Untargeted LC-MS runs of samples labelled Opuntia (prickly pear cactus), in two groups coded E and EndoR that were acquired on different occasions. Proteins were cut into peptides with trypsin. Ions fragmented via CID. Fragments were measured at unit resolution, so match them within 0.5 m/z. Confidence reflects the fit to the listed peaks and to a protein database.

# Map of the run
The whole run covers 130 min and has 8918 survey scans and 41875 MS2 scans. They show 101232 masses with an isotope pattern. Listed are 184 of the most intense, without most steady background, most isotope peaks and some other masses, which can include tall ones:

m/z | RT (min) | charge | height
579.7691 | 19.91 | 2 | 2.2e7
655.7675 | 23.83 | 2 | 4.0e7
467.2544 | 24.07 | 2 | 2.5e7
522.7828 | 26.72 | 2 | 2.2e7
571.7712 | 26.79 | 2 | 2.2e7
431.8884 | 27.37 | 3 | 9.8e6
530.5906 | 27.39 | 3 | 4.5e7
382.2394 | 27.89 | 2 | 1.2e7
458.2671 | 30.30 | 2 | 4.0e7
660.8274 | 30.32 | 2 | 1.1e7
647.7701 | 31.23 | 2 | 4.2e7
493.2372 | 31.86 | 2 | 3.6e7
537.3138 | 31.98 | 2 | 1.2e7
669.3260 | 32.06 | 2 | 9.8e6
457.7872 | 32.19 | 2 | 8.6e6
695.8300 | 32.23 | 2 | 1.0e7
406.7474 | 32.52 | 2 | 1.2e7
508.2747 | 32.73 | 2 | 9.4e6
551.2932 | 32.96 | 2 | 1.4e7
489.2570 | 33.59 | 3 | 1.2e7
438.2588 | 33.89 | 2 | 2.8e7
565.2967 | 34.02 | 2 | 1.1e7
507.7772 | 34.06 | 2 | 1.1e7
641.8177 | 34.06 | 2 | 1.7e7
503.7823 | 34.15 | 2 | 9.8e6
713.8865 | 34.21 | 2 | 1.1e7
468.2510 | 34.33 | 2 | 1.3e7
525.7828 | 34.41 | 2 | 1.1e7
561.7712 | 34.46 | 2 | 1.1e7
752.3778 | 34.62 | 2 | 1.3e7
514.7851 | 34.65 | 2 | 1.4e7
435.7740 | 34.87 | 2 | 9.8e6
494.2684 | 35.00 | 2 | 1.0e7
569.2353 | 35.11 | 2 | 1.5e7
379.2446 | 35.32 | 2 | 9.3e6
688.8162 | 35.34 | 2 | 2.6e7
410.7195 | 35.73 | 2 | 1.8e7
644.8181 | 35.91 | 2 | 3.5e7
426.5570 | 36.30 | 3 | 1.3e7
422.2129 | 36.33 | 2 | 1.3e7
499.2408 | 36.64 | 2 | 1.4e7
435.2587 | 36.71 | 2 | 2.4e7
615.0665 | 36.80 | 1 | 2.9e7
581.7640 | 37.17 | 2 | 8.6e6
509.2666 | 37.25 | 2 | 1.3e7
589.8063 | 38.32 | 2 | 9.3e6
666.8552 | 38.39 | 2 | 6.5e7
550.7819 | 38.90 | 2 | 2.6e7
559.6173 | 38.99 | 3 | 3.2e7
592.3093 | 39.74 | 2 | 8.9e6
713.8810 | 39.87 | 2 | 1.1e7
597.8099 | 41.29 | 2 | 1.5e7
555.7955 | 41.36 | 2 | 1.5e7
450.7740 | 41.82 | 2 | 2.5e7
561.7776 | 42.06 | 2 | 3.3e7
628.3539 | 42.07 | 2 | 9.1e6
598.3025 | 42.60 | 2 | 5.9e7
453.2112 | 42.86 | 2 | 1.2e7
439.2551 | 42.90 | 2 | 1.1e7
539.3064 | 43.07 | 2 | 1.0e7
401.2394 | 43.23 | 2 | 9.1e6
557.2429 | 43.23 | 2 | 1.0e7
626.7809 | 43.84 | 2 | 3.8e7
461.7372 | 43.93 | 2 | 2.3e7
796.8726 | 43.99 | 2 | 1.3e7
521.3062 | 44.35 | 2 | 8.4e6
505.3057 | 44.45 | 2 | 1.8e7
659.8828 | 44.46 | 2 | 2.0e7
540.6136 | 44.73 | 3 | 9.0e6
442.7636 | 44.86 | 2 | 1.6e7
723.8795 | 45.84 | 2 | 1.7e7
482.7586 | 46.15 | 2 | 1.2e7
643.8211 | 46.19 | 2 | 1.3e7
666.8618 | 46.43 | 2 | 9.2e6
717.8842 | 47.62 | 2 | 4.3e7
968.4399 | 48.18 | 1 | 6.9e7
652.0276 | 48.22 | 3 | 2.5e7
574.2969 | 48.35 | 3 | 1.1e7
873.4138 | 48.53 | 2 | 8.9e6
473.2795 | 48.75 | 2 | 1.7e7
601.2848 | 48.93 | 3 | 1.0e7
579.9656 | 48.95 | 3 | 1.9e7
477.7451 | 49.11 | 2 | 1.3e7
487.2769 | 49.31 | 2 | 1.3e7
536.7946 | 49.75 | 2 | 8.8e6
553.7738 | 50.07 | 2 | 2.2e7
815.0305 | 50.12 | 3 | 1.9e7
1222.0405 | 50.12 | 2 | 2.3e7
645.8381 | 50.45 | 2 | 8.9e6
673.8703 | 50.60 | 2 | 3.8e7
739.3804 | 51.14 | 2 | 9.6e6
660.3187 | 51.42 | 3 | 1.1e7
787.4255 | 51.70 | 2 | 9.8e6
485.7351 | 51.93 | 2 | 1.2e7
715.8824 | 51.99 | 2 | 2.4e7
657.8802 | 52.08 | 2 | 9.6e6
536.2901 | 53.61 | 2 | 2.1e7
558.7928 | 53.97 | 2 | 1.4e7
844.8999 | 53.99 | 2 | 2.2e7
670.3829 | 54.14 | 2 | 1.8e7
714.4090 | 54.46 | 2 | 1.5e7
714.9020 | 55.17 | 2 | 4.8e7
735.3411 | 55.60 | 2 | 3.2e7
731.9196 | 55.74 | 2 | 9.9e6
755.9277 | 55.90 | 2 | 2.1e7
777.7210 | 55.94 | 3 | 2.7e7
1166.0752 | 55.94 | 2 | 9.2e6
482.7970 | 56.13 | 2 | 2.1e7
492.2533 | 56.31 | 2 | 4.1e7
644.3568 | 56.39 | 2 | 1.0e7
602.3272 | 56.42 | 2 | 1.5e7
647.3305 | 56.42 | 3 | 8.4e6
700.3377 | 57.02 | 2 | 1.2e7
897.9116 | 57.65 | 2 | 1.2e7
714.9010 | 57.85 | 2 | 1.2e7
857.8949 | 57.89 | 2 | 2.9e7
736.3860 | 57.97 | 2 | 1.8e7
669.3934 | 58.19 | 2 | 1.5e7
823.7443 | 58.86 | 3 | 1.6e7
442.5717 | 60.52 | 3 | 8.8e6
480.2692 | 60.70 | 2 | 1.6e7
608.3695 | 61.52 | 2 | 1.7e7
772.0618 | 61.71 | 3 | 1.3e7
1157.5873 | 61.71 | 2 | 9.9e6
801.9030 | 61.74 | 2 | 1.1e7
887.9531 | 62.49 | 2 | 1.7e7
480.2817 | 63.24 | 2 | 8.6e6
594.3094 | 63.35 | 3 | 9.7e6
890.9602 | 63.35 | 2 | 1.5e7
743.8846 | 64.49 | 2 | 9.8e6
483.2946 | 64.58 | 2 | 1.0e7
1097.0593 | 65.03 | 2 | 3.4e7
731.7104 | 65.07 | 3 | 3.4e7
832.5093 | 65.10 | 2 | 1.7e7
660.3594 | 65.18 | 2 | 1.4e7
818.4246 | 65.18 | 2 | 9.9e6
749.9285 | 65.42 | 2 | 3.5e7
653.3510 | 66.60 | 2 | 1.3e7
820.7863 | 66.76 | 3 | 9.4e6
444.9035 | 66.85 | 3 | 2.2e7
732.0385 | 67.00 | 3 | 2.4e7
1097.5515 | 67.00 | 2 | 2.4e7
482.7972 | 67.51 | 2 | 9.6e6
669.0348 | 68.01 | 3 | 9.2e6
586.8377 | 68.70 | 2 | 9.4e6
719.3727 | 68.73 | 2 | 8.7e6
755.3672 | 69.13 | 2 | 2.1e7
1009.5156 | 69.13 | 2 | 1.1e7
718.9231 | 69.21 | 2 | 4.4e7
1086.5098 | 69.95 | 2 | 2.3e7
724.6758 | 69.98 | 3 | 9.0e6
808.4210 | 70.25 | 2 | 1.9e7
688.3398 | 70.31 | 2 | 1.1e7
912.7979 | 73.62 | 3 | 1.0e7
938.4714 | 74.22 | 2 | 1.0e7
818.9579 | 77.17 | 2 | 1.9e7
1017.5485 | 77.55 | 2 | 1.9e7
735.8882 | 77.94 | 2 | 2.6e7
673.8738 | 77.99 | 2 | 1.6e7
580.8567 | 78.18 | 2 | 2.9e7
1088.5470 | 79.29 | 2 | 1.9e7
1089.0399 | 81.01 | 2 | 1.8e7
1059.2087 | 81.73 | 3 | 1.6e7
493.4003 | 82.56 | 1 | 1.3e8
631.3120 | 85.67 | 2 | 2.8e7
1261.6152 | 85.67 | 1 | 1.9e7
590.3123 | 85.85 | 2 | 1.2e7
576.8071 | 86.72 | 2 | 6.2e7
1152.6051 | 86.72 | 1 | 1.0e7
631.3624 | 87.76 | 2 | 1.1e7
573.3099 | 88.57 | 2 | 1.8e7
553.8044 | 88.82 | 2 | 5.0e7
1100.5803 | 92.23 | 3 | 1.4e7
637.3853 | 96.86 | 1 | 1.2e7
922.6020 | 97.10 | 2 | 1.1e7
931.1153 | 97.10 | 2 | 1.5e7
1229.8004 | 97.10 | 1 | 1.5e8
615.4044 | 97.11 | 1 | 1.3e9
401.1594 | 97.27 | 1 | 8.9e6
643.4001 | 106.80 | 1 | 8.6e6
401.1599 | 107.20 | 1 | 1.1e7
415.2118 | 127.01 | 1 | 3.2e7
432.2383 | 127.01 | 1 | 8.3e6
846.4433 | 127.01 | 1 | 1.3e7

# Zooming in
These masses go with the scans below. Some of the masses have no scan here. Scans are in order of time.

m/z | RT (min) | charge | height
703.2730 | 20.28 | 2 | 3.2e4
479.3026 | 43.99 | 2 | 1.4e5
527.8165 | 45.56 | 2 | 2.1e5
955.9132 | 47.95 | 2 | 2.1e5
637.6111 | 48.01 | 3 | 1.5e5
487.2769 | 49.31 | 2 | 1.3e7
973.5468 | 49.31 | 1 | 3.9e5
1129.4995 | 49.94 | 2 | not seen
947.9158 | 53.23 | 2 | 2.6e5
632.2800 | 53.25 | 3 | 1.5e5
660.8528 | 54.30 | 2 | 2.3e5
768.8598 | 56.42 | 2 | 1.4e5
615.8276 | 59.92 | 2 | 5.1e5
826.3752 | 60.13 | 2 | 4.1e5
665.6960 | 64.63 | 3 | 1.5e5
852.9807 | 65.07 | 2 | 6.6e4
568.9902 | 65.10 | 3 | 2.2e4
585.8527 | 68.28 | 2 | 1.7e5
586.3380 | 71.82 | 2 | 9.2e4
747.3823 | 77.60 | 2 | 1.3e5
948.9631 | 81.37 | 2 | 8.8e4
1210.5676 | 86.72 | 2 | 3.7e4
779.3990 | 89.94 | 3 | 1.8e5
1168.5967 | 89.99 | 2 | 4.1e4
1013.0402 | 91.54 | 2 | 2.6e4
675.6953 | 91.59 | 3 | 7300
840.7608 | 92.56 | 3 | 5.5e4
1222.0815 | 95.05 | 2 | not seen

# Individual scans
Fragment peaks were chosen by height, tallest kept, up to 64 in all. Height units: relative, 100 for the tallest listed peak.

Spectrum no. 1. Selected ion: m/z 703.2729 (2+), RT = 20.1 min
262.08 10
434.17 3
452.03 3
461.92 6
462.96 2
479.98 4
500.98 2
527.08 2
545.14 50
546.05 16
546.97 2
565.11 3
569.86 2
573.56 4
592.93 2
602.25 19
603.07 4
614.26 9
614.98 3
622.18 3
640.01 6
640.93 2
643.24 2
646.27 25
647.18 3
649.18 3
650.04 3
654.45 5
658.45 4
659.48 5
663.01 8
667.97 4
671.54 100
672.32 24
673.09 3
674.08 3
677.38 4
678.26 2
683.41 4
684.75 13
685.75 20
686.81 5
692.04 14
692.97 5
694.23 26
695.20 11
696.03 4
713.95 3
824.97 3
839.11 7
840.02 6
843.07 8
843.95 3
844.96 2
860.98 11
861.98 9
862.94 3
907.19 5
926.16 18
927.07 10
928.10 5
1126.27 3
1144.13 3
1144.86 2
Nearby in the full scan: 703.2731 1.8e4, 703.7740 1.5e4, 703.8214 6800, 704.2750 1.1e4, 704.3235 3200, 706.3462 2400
Peptide call: SDGGYSM[Oxidation]M[Oxidation]PGESR
Conf.: 0.99
Annotated peaks: 262.08 y2, 452.03 a5, 461.92 b5-H2O, 462.96 b5-H2O isotope, 479.98 b5, 527.08 y5-H2O, 545.14 y5, 546.05 y5 isotope, 602.25 y11 2+, 692.04 y6, 692.97 y6 isotope, 694.23 prec-H2O 2+, 713.95 b7, 839.11 y7, 843.07 b8-H2O, 843.95 b8-H2O isotope, 860.98 b8, 926.16 y8, 927.07 y8 isotope, 1126.27 b11-H2O, 1144.13 b11

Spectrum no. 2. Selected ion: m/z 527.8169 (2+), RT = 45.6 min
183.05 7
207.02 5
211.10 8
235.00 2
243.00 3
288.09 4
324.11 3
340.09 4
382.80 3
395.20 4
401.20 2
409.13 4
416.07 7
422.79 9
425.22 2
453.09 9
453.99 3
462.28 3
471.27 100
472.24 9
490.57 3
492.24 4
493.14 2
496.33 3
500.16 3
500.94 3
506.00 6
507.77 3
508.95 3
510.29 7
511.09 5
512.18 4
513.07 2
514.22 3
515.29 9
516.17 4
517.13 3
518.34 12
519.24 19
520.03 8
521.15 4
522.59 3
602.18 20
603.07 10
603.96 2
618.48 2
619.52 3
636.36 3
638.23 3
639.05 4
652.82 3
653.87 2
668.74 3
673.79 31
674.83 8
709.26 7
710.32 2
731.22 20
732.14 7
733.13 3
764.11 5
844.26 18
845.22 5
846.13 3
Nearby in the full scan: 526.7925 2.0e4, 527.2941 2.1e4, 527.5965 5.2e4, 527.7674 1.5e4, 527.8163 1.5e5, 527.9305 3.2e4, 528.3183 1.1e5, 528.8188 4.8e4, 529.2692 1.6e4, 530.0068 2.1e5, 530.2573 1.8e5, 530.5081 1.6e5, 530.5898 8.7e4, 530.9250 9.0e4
Peptide call: LPIESVQLR
Conf.: 0.99
Annotated peaks: 183.05 a2, 211.10 b2, 288.09 y2, 324.11 b3, 416.07 y3, 422.79 y7 2+, 453.09 b4, 453.99 b4 isotope, 471.27 y8 2+, 515.29 y4, 516.17 y4 isotope, 602.18 y5, 603.07 y5 isotope, 731.22 y6, 732.14 y6 isotope, 844.26 y7, 845.22 y7 isotope

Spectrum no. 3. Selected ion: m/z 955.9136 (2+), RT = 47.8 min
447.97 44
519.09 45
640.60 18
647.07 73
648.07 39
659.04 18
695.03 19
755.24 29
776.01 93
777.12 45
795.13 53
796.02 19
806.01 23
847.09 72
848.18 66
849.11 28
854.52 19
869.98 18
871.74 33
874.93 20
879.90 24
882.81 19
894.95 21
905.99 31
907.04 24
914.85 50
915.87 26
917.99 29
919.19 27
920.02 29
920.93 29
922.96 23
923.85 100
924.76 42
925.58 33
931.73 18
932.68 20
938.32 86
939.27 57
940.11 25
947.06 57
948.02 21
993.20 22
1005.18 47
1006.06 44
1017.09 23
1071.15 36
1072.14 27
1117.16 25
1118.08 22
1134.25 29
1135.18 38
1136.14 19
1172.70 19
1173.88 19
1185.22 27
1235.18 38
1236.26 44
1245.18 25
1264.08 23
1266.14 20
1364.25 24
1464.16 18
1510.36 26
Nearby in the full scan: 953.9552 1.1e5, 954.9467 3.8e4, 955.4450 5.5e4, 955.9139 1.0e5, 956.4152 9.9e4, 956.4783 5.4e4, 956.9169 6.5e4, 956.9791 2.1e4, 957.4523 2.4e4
Peptide call: M[Oxidation]GLNDETESAAEQAWSR
Conf.: 0.99
Annotated peaks: 447.97 y3, 519.09 y4, 647.07 y5, 648.07 y5 isotope, 659.04 b6-NH3, 776.01 y6, 847.09 y7, 905.99 b8, 917.99 y8, 947.06 prec-H2O 2+, 993.20 b9, 1005.18 y9, 1117.16 b11-H2O or y10-NH3, 1134.25 y10, 1135.18 b11, 1136.14 b11 isotope, 1235.18 y11, 1264.08 b12, 1364.25 y12

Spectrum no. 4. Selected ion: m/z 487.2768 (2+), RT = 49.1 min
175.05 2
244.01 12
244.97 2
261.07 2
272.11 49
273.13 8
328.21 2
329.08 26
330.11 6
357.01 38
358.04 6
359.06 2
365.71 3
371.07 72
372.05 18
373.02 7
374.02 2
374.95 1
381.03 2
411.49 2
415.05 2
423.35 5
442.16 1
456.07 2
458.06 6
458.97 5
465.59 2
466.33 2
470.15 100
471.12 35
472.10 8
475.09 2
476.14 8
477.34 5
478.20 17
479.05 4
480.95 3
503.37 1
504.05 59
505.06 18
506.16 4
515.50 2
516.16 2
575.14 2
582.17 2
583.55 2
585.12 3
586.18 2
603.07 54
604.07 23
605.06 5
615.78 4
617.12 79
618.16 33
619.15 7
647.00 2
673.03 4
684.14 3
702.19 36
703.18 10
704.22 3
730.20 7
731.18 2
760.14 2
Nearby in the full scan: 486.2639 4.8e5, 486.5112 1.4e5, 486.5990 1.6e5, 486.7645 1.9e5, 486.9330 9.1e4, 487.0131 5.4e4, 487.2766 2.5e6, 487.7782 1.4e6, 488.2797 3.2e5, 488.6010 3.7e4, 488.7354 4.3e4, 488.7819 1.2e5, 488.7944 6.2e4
Peptide call: AGDLFVVPR
Conf.: 0.99
Annotated peaks: 244.01 b3, 272.11 y2, 329.08 a4, 357.01 b4, 358.04 b4 isotope, 371.07 y3, 372.05 y3 isotope, 470.15 y4, 471.12 y4 isotope, 478.20 prec-H2O 2+, 504.05 b5, 505.06 b5 isotope, 585.12 b6-H2O, 603.07 b6, 604.07 b6 isotope, 617.12 y5, 618.16 y5 isotope, 684.14 b7-H2O, 702.19 b7, 703.18 b7 isotope, 730.20 y6, 731.18 y6 isotope

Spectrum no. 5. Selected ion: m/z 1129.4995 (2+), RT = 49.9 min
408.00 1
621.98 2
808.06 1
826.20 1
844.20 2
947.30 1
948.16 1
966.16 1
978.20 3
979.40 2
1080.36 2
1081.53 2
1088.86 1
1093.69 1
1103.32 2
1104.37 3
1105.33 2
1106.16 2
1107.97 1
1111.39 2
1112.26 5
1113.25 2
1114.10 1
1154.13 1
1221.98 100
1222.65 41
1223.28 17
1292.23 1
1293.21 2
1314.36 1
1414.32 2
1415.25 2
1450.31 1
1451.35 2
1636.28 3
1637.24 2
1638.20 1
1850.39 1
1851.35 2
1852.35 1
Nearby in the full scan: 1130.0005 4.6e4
Peptide call: WLATDKEPYSTSASVDVDC[Carbamidomethyl]N
Conf.: 0.75
Runners-up: none of these, 0.25
Annotated peaks: 621.98 y5, 826.20 b7-H2O, 844.20 b7, 966.16 y9, 1104.37 b9, 1105.33 b9 isotope

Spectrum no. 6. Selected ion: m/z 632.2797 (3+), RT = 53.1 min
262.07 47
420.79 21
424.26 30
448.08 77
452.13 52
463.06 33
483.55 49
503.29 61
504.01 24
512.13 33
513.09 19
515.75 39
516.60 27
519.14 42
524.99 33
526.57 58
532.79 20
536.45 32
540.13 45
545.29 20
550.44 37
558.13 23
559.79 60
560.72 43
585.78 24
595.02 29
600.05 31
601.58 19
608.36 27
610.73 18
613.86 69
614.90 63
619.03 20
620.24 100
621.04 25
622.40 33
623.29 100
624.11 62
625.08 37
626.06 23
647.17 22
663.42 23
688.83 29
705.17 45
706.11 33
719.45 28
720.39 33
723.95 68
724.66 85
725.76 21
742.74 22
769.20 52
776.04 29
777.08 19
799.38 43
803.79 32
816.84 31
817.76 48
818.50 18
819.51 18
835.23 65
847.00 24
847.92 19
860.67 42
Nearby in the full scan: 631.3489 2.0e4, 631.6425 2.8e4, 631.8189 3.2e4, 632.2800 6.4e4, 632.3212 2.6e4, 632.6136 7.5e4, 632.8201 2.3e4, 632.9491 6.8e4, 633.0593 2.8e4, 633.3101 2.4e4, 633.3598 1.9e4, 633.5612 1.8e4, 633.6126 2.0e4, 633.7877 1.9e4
Compared with scan 3, the neutral mass is about 16.00 Da lighter. Shared peaks include scan 3's y3, y4, y5 and y6.
Peptide call: MGLNDETESAAEQAWSR
Conf.: 0.90
Annotated peaks: 262.07 y2, 424.26 y7 2+, 448.08 y3, 503.29 y9 2+, 519.14 y4, 524.99 b10 2+, 647.17 y5, 688.83 b13 2+, 724.66 b14 2+, 776.04 y6, 817.76 b15 2+, 860.67 b16 2+

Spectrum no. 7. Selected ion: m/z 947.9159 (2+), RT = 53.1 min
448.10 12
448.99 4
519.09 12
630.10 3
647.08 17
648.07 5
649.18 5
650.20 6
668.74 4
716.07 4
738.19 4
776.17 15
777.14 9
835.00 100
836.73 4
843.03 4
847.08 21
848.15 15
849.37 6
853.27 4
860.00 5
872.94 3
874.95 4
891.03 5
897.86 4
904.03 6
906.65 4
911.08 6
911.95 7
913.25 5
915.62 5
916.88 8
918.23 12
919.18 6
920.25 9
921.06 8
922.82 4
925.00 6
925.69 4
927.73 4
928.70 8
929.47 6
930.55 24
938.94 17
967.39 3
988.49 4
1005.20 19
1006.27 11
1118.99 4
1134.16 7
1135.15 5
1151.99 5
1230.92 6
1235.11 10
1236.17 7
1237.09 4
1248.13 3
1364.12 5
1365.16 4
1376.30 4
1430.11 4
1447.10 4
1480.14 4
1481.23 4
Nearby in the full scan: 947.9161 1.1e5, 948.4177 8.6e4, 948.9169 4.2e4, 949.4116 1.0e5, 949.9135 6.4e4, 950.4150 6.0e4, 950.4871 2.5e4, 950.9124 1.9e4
The same neutral mass as scan 6, at another charge and at about the same time. Shared peaks include scan 6's y3, y4, y5 and y6.
Peptide call: MGLNDETESAAEQAWSR
Conf.: 0.99
Annotated peaks: 448.10 y3, 448.99 y3 isotope, 519.09 y4, 630.10 y5-NH3, 647.08 y5, 648.07 y5 isotope, 776.17 y6, 777.14 y6 isotope, 847.08 y7, 918.23 y8, 919.18 y8 isotope, 938.94 prec-H2O 2+, 1005.20 y9, 1006.27 y9 isotope, 1134.16 y10, 1135.15 y10 isotope, 1235.11 y11, 1236.17 y11 isotope, 1376.30 b13

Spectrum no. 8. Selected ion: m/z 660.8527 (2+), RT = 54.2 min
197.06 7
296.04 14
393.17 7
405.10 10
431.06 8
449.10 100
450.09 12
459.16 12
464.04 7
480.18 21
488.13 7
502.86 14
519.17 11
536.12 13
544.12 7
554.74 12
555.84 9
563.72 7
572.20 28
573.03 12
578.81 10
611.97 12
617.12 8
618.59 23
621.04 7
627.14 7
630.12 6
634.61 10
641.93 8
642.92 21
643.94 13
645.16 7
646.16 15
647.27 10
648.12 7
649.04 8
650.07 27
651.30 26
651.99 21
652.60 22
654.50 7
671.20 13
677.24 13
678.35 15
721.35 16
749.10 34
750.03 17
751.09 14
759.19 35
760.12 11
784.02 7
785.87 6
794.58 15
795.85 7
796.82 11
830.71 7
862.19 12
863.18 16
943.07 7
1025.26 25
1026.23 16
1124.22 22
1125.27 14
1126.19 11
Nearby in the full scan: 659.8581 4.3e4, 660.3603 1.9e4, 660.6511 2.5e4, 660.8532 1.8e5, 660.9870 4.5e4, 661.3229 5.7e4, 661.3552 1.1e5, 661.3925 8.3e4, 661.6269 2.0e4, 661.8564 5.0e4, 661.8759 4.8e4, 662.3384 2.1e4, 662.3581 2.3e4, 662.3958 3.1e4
Peptide call: PVVYLVNMTER
Conf.: 0.99
Annotated peaks: 197.06 b2, 296.04 b3, 405.10 y3, 431.06 a4, 459.16 b4, 536.12 y4, 544.12 a5, 572.20 b5, 573.03 b5 isotope, 650.07 y5, 671.20 b6, 749.10 y6, 750.03 y6 isotope, 862.19 y7, 1025.26 y8, 1026.23 y8 isotope, 1124.22 y9, 1125.27 y9 isotope

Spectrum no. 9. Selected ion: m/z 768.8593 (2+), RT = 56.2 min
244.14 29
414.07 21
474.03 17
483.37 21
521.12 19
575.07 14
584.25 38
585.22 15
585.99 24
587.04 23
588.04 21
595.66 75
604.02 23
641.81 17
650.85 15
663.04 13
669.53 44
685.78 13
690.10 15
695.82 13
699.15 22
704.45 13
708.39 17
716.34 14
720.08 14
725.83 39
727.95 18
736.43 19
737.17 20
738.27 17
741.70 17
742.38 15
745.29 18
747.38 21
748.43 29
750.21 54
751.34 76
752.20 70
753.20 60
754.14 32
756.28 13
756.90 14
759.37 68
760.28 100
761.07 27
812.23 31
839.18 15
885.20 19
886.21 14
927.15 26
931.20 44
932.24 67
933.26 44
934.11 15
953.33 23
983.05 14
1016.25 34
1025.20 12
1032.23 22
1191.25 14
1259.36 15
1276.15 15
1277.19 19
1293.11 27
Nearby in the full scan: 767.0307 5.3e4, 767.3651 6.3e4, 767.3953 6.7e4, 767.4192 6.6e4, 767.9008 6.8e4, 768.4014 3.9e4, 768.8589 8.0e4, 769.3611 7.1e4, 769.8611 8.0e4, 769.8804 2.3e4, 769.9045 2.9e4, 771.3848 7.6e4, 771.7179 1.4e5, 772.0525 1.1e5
Peptide call: MM[Oxidation]EIMDENLGLPK
Conf.: 0.35
Runners-up: M[Oxidation]MEIMDENLGLPK, 0.30; MMEIM[Oxidation]DENLGLPK, 0.20
Too few site-determining ions to place the modification firmly.
Annotated peaks (top candidate): 244.14 y2, 414.07 y4, 521.12 b4, 759.37 prec-H2O 2+, 885.20 y8, 886.21 y8 isotope, 1016.25 y9

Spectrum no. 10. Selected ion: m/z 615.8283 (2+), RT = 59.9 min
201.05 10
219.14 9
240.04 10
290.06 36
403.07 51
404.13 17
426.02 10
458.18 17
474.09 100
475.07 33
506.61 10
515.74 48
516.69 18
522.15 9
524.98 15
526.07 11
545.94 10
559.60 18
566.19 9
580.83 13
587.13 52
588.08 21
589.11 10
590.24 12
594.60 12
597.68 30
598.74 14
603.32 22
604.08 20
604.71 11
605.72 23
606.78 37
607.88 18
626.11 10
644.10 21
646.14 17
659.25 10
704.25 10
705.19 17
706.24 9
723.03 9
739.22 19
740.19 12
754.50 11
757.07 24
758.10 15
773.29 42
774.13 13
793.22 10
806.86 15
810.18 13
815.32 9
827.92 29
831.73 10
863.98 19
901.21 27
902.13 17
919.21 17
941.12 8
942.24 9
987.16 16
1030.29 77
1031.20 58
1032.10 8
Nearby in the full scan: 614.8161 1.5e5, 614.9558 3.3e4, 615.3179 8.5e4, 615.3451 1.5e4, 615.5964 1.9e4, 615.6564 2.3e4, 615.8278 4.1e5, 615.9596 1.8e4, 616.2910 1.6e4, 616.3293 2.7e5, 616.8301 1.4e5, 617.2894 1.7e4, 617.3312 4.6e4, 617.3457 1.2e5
Peptide call: TVEQWLALDR
Conf.: 0.99
Annotated peaks: 201.05 b2, 290.06 y2, 403.07 y3, 404.13 y3 isotope, 458.18 b4, 474.09 y4, 475.07 y4 isotope, 515.74 y8 2+, 587.13 y5, 588.08 y5 isotope, 606.78 prec-H2O 2+, 626.11 b5-H2O, 644.10 b5, 739.22 b6-H2O, 773.29 y6, 774.13 y6 isotope, 810.18 b7-H2O, 901.21 y7, 902.13 y7 isotope, 1030.29 y8, 1031.20 y8 isotope

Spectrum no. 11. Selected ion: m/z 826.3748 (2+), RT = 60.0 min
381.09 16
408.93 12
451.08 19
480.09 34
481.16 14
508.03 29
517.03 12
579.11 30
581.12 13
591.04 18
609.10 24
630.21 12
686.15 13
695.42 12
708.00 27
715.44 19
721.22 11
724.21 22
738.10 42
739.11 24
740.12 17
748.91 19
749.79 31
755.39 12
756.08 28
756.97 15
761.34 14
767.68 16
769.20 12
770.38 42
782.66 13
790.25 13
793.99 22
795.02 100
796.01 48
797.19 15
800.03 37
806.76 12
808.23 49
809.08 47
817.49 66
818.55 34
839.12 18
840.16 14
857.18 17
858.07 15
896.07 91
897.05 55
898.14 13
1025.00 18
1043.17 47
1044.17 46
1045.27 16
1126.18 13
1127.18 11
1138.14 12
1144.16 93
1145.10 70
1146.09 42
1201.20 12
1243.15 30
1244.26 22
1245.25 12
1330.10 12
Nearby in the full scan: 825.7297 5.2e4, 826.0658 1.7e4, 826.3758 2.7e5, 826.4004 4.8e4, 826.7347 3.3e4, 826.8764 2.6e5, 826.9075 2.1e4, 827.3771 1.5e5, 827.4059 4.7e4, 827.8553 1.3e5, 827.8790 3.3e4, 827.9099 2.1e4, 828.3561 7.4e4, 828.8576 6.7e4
Peptide call: GFGFVTFTSEQEM[Oxidation]R
Conf.: 0.99
Annotated peaks: 408.93 b4, 508.03 b5, 579.11 y4, 581.12 a6, 591.04 b6-H2O, 609.10 b6, 708.00 y5, 724.21 y12 2+, 738.10 b7-H2O, 739.11 b7-H2O isotope, 756.08 b7, 756.97 b7 isotope, 795.02 y6, 796.01 y6 isotope, 817.49 prec-H2O 2+, 839.12 b8-H2O, 857.18 b8, 896.07 y7, 897.05 y7 isotope, 1043.17 y8, 1126.18 y9-H2O, 1144.16 y9, 1145.10 y9 isotope, 1201.20 b11, 1243.15 y10, 1244.26 y10 isotope

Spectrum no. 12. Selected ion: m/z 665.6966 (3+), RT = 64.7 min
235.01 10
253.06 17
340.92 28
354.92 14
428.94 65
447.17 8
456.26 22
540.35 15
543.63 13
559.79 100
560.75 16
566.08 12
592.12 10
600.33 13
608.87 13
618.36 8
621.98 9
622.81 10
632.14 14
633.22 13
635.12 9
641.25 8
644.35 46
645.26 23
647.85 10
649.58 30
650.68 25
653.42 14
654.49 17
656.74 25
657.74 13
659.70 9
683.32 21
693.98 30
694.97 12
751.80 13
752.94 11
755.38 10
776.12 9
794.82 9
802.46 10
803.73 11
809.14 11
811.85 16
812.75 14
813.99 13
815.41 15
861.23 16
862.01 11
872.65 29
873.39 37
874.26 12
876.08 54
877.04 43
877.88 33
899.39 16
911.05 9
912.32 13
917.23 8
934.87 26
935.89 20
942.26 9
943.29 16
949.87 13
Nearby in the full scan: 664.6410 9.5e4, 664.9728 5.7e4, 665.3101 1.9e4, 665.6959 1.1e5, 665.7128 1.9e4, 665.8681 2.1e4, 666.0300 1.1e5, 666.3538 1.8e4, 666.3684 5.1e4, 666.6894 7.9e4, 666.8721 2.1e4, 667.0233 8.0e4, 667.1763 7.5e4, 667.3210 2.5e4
Peptide call: PM[Oxidation]YSNPPIHGASIVAAILK
Conf.: 0.99
Annotated peaks: 540.35 y11 2+, 635.12 b12 2+, 693.98 y14 2+, 811.85 b16 2+, 876.08 y17 2+, 899.39 b8-NH3

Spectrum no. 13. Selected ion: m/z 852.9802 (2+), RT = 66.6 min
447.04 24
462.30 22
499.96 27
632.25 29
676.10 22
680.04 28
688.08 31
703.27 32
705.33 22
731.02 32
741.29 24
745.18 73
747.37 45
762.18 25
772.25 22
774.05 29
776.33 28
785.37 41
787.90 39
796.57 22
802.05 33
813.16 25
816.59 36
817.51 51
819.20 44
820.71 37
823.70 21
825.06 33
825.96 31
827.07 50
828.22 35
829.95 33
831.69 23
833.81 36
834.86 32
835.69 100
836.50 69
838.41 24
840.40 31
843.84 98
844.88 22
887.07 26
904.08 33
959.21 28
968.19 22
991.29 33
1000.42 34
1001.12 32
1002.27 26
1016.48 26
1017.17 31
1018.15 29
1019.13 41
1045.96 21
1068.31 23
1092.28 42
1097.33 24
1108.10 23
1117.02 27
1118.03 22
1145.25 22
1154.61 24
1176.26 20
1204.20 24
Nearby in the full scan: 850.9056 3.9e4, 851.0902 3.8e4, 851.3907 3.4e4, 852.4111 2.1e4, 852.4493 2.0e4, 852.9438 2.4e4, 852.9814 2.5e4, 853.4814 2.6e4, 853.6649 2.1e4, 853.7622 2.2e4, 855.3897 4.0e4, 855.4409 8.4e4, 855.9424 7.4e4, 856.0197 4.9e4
Peptide call: LAYVLQGTGVAGIEVSK
Conf.: 0.99
Annotated peaks: 447.04 b4, 462.30 y4, 632.25 y6, 703.27 y7, 796.57 y16 2+, 843.84 prec-H2O 2+

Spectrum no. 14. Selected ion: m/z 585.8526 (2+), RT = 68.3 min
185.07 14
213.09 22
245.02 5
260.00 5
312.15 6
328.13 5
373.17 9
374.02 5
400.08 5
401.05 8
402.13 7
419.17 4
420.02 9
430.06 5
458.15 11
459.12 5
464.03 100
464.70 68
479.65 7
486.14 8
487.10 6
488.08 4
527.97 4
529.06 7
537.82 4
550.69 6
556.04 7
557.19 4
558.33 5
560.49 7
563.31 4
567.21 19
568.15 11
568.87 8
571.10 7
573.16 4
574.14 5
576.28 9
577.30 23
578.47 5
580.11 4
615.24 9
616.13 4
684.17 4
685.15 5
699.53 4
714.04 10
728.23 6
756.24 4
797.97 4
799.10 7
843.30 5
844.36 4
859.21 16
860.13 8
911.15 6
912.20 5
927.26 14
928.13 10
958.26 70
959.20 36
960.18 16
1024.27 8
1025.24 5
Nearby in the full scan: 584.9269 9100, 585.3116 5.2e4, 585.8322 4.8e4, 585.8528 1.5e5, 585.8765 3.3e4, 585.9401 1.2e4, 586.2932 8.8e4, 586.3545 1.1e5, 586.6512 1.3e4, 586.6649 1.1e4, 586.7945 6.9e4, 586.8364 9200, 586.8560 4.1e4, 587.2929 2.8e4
Peptide call: LVDDLEILIK
Conf.: 0.99
Annotated peaks: 185.07 a2, 213.09 b2, 260.00 y2, 328.13 b3, 373.17 y3, 486.14 y4, 556.04 b5, 615.24 y5, 616.13 y5 isotope, 685.15 b6, 728.23 y6, 843.30 y7, 958.26 y8, 959.20 y8 isotope

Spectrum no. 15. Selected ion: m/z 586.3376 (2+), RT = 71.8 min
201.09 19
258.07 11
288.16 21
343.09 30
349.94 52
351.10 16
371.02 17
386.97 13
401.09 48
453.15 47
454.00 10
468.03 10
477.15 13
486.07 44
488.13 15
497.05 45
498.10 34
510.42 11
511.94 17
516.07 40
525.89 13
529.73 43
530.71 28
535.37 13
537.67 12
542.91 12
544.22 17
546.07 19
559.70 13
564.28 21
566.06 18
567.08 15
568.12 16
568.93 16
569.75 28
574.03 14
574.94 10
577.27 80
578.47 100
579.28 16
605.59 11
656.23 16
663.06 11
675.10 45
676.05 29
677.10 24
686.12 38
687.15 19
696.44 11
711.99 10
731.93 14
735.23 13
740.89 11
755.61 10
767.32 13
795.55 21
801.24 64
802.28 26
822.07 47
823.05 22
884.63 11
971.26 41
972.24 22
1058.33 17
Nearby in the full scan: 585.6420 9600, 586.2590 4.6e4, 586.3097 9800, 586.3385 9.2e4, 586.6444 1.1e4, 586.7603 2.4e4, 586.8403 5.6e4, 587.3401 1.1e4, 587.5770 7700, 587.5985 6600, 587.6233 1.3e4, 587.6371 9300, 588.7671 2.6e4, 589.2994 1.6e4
Peptide call: ISGLDVADLLR
Conf.: 0.99
Annotated peaks: 201.09 b2, 258.07 b3, 288.16 y2, 371.02 b4, 401.09 y3, 468.03 b5-H2O, 486.07 b5, 516.07 y4, 529.73 y10 2+, 577.27 prec-H2O 2+, 656.23 b7, 686.12 y6, 687.15 y6 isotope, 801.24 y7, 802.28 y7 isotope, 971.26 y9, 972.24 y9 isotope, 1058.33 y10

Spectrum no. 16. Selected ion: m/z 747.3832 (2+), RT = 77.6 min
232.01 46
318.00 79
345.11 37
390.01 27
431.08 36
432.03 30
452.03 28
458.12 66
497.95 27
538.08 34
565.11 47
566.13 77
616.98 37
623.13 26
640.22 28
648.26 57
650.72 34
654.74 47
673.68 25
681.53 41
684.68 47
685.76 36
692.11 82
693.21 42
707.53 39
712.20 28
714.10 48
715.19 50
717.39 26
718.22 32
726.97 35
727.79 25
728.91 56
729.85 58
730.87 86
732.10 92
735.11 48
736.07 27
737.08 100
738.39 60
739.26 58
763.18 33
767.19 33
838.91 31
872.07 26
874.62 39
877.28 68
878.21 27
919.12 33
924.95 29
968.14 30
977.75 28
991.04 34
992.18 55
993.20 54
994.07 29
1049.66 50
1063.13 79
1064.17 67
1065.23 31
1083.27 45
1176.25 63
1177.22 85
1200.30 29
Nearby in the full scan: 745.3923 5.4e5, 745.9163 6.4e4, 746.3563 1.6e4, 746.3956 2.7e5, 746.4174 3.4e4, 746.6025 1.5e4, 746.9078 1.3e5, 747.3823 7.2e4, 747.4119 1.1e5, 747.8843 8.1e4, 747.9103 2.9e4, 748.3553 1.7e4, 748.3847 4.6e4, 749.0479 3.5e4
Peptide call: MWLADNASFLLGR
Conf.: 0.99
Annotated peaks: 232.01 y2, 318.00 b2, 345.11 y3, 431.08 b3, 458.12 y4, 616.98 b5, 681.53 y12 2+, 692.11 y6, 693.21 y6 isotope, 730.87 b6, 738.39 prec-H2O 2+, 763.18 y7, 872.07 b8-NH3, 877.28 y8, 878.21 y8 isotope, 992.18 y9, 1063.13 y10, 1064.17 y10 isotope, 1176.25 y11

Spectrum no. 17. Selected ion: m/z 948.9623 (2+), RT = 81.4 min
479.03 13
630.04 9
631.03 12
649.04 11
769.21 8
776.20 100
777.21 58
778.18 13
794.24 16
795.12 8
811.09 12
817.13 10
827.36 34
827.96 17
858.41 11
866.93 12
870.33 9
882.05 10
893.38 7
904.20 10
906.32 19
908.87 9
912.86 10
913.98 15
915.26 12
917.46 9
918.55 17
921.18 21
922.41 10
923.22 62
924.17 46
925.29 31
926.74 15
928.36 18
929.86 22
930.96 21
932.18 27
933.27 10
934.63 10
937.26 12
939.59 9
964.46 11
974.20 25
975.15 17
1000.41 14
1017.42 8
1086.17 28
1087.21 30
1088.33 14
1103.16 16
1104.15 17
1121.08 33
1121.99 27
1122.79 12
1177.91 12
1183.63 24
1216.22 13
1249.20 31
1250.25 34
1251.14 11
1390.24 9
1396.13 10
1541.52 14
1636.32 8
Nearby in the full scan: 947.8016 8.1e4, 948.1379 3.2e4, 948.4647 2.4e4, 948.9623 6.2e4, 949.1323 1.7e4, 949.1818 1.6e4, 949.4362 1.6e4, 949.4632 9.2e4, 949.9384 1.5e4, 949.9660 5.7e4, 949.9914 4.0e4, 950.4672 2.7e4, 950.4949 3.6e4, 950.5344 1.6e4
Peptide call: DQIGSFYYFPSLGFQK
Conf.: 0.90
Annotated peaks: 479.03 y4, 630.04 b6-H2O, 631.03 b6-NH3, 776.20 y7, 777.21 y7 isotope, 794.24 b7-NH3, 795.12 b7-NH3 isotope, 811.09 b7, 827.36 y14 2+, 906.32 y8-NH3, 923.22 y8, 924.17 y8 isotope, 939.59 prec-H2O 2+, 974.20 b8, 975.15 b8 isotope, 1086.17 y9, 1103.16 b9-H2O, 1104.15 b9-NH3, 1121.08 b9, 1121.99 b9 isotope, 1249.20 y10, 1636.32 y14-NH3

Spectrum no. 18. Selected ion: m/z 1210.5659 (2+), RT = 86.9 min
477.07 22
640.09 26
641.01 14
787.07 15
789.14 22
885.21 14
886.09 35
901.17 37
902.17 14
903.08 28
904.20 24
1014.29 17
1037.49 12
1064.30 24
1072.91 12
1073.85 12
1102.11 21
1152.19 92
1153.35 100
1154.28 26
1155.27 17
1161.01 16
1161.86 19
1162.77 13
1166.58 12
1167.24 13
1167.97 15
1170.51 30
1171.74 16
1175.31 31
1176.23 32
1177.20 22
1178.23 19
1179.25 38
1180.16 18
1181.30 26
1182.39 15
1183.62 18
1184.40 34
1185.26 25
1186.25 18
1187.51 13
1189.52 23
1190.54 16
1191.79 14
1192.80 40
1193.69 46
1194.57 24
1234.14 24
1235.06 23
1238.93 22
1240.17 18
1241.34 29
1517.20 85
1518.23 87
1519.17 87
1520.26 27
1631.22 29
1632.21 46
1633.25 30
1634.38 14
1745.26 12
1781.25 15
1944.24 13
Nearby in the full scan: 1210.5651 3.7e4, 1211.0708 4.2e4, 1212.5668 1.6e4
Peptide call: SMQLTDLNPQDYLNFYC[Carbamidomethyl]LGK
Conf.: 0.99
Annotated peaks: 477.07 y4, 640.09 y5, 641.01 y5 isotope, 787.07 y6, 789.14 b7, 885.21 b8-H2O, 886.09 b8-NH3, 901.17 y7, 902.17 y7 isotope, 903.08 b8, 1014.29 y8, 1037.49 y17 2+

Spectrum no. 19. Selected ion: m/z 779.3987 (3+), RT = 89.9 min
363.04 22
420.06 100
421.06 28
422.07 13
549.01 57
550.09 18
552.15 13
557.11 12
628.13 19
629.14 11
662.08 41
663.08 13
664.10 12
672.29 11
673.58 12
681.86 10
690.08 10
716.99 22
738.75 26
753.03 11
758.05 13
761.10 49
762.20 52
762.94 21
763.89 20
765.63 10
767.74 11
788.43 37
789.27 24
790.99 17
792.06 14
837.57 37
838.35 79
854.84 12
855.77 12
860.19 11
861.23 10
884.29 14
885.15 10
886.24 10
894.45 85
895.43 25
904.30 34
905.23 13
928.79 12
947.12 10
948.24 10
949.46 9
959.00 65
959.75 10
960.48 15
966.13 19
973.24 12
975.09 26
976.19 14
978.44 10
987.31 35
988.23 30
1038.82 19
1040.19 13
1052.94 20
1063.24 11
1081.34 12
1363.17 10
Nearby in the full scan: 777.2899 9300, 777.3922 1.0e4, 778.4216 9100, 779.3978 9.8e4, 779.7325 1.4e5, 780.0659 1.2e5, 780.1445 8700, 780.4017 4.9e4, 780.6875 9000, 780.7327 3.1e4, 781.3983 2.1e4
Peptide call: VSQELAYLASDADLVVLEGMGR
Conf.: 0.99
Annotated peaks: 363.04 y3, 420.06 y4, 421.06 y4 isotope, 549.01 y5, 550.09 y5 isotope, 557.11 b5, 628.13 b6, 662.08 y6, 663.08 y6 isotope, 716.99 y14 2+, 738.75 b14 2+, 761.10 y7, 788.43 b15 2+, 838.35 b16 2+, 854.84 y16 2+, 860.19 y8, 886.24 b8-H2O, 894.45 b17 2+, 904.30 b8, 905.23 b8 isotope, 947.12 y18 2+, 959.00 b18 2+, 973.24 y9, 978.44 b19-H2O 2+, 987.31 b19 2+, 1052.94 b20 2+, 1081.34 b21 2+

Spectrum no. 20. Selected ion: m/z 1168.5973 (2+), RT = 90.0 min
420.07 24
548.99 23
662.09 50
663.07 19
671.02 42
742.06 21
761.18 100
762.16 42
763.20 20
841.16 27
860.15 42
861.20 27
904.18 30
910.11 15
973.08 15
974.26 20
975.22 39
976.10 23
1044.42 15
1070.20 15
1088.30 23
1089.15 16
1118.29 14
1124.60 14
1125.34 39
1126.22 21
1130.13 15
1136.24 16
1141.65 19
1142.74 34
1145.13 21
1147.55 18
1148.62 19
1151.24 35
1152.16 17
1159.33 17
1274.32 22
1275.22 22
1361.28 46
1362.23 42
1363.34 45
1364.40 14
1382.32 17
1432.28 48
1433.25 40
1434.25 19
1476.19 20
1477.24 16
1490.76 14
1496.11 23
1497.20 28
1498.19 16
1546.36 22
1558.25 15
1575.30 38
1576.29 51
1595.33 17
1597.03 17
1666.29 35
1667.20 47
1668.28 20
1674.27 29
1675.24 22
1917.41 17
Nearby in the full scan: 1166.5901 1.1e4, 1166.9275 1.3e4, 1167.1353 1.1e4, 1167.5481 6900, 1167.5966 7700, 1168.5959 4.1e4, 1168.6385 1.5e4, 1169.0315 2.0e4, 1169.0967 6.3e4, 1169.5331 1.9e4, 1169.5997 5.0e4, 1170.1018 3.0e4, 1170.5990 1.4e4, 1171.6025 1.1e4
The same neutral mass as scan 19, at another charge and at about the same time. Recurring here: that scan's b8, y4, y5, y6, y7, y8 and y9.
Peptide call: VSQELAYLASDADLVVLEGMGR
Conf.: 0.99
Annotated peaks: 420.07 y4, 548.99 y5, 662.09 y6, 663.07 y6 isotope, 761.18 y7, 762.16 y7 isotope, 860.15 y8, 861.20 y8 isotope, 904.18 b8, 973.08 y9, 975.22 b9, 976.10 b9 isotope, 1044.42 b10-H2O, 1070.20 y10-H2O, 1088.30 y10, 1089.15 y10 isotope, 1274.32 y12, 1361.28 y13, 1362.23 y13 isotope, 1363.34 b13, 1364.40 b13 isotope, 1432.28 y14, 1433.25 y14 isotope, 1575.30 b15

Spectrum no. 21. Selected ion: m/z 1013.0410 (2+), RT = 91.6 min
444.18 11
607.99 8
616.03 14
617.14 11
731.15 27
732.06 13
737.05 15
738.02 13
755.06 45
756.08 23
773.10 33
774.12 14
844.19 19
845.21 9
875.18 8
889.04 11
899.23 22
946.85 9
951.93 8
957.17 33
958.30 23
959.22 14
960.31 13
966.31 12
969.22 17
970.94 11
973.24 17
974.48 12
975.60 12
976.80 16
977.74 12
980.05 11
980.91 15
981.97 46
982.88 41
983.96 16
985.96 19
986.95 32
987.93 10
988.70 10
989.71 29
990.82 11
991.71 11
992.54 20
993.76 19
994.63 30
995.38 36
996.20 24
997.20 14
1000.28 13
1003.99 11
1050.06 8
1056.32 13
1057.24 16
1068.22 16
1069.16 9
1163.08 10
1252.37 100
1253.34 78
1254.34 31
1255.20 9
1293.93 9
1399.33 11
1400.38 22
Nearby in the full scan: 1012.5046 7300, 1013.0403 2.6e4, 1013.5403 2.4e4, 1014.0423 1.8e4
Peptide call: TFFETFPVVLIDGDGIVR
Conf.: 0.99
Annotated peaks: 444.18 y4, 607.99 b5-H2O, 616.03 y6, 731.15 y7, 732.06 y7 isotope, 755.06 b6-H2O, 756.08 b6-H2O isotope, 773.10 b6, 774.12 b6 isotope, 844.19 y8, 845.21 y8 isotope, 957.17 y9, 958.30 y9 isotope, 969.22 b8, 1003.99 prec-H2O 2+, 1056.32 y10, 1068.22 b9, 1069.16 b9 isotope, 1252.37 y12, 1253.34 y12 isotope

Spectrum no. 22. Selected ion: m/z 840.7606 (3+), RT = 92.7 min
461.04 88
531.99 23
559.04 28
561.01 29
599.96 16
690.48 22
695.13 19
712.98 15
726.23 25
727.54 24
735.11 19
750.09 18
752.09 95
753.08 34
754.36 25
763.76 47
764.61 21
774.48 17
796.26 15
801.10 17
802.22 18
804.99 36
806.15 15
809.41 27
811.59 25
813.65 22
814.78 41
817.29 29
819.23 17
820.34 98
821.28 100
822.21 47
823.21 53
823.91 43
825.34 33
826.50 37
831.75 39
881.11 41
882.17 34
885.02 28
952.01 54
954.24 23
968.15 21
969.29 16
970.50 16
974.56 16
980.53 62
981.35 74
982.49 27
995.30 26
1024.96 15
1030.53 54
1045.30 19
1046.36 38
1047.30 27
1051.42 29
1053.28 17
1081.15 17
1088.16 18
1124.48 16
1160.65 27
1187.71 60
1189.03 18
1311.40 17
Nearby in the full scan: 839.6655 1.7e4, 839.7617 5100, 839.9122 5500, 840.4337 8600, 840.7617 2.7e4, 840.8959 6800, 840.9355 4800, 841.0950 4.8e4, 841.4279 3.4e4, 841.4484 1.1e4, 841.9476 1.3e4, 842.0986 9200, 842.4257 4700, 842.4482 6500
Peptide call: SLASAMGPAAVELLSAGIEGYADQAK
Conf.: 0.90
Annotated peaks: 461.04 y4, 531.99 y5, 561.01 b6, 599.96 b7-H2O or b13 2+, 695.13 y6, 726.23 b16-H2O 2+, 735.11 y7-NH3 or b16 2+, 752.09 y7, 753.08 y7 isotope, 763.76 b17 2+, 820.34 b18 2+, 881.11 y8, 885.02 b19 2+, 952.01 y19 2+, 980.53 y20 2+, 995.30 b21 2+, 1030.53 b22 2+, 1046.36 y21 2+, 1051.42 y10, 1088.16 b23 2+, 1160.65 y24 2+, 1187.71 b25 2+, 1311.40 b14

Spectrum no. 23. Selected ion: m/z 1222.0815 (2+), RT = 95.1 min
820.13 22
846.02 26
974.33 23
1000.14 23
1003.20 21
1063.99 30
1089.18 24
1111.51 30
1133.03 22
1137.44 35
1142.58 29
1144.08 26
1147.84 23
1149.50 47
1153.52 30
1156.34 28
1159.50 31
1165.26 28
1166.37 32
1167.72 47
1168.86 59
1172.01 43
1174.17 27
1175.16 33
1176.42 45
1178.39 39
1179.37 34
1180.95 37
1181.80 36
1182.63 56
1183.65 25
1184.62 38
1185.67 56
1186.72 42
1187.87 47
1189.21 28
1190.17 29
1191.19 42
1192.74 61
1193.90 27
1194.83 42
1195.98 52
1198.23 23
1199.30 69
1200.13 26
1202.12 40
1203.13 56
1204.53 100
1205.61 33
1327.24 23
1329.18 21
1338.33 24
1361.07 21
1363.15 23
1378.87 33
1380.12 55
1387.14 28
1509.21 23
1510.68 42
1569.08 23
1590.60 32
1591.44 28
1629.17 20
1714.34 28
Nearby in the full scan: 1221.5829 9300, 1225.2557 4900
Peptide call: DVSSLFTDVVNC[Carbamidomethyl]MQTENLELK at M+1
Conf.: 0.40
Runners-up: none of these, 0.60
Annotated peaks: 974.33 y8

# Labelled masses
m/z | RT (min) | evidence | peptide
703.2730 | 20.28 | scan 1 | SDGGYSM[Oxidation]M[Oxidation]PGESR
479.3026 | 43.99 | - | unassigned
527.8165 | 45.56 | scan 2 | LPIESVQLR
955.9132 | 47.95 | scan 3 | M[Oxidation]GLNDETESAAEQAWSR
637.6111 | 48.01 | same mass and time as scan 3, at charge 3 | M[Oxidation]GLNDETESAAEQAWSR
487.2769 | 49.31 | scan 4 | AGDLFVVPR
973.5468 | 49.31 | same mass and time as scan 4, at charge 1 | AGDLFVVPR
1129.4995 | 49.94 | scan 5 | WLATDKEPYSTSASVDVDC[Carbamidomethyl]N (uncertain)
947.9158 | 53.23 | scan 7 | MGLNDETESAAEQAWSR
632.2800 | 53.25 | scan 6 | MGLNDETESAAEQAWSR
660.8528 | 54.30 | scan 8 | PVVYLVNMTER
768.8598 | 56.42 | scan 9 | MM[Oxidation]EIMDENLGLPK (site uncertain)
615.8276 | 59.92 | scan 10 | TVEQWLALDR
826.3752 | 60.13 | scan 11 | GFGFVTFTSEQEM[Oxidation]R
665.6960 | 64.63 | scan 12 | PM[Oxidation]YSNPPIHGASIVAAILK
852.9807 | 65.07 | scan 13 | LAYVLQGTGVAGIEVSK
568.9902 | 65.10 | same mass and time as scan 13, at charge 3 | LAYVLQGTGVAGIEVSK
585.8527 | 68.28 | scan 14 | LVDDLEILIK
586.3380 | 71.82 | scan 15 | ISGLDVADLLR
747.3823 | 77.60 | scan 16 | MWLADNASFLLGR
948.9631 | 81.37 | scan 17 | DQIGSFYYFPSLGFQK
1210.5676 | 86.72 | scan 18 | SMQLTDLNPQDYLNFYC[Carbamidomethyl]LGK
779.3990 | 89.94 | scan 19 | VSQELAYLASDADLVVLEGMGR
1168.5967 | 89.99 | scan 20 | VSQELAYLASDADLVVLEGMGR
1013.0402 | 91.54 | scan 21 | TFFETFPVVLIDGDGIVR
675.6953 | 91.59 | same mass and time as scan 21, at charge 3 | TFFETFPVVLIDGDGIVR
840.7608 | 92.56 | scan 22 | SLASAMGPAAVELLSAGIEGYADQAK
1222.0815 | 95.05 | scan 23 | DVSSLFTDVVNC[Carbamidomethyl]MQTENLELK at M+1 (only a guess)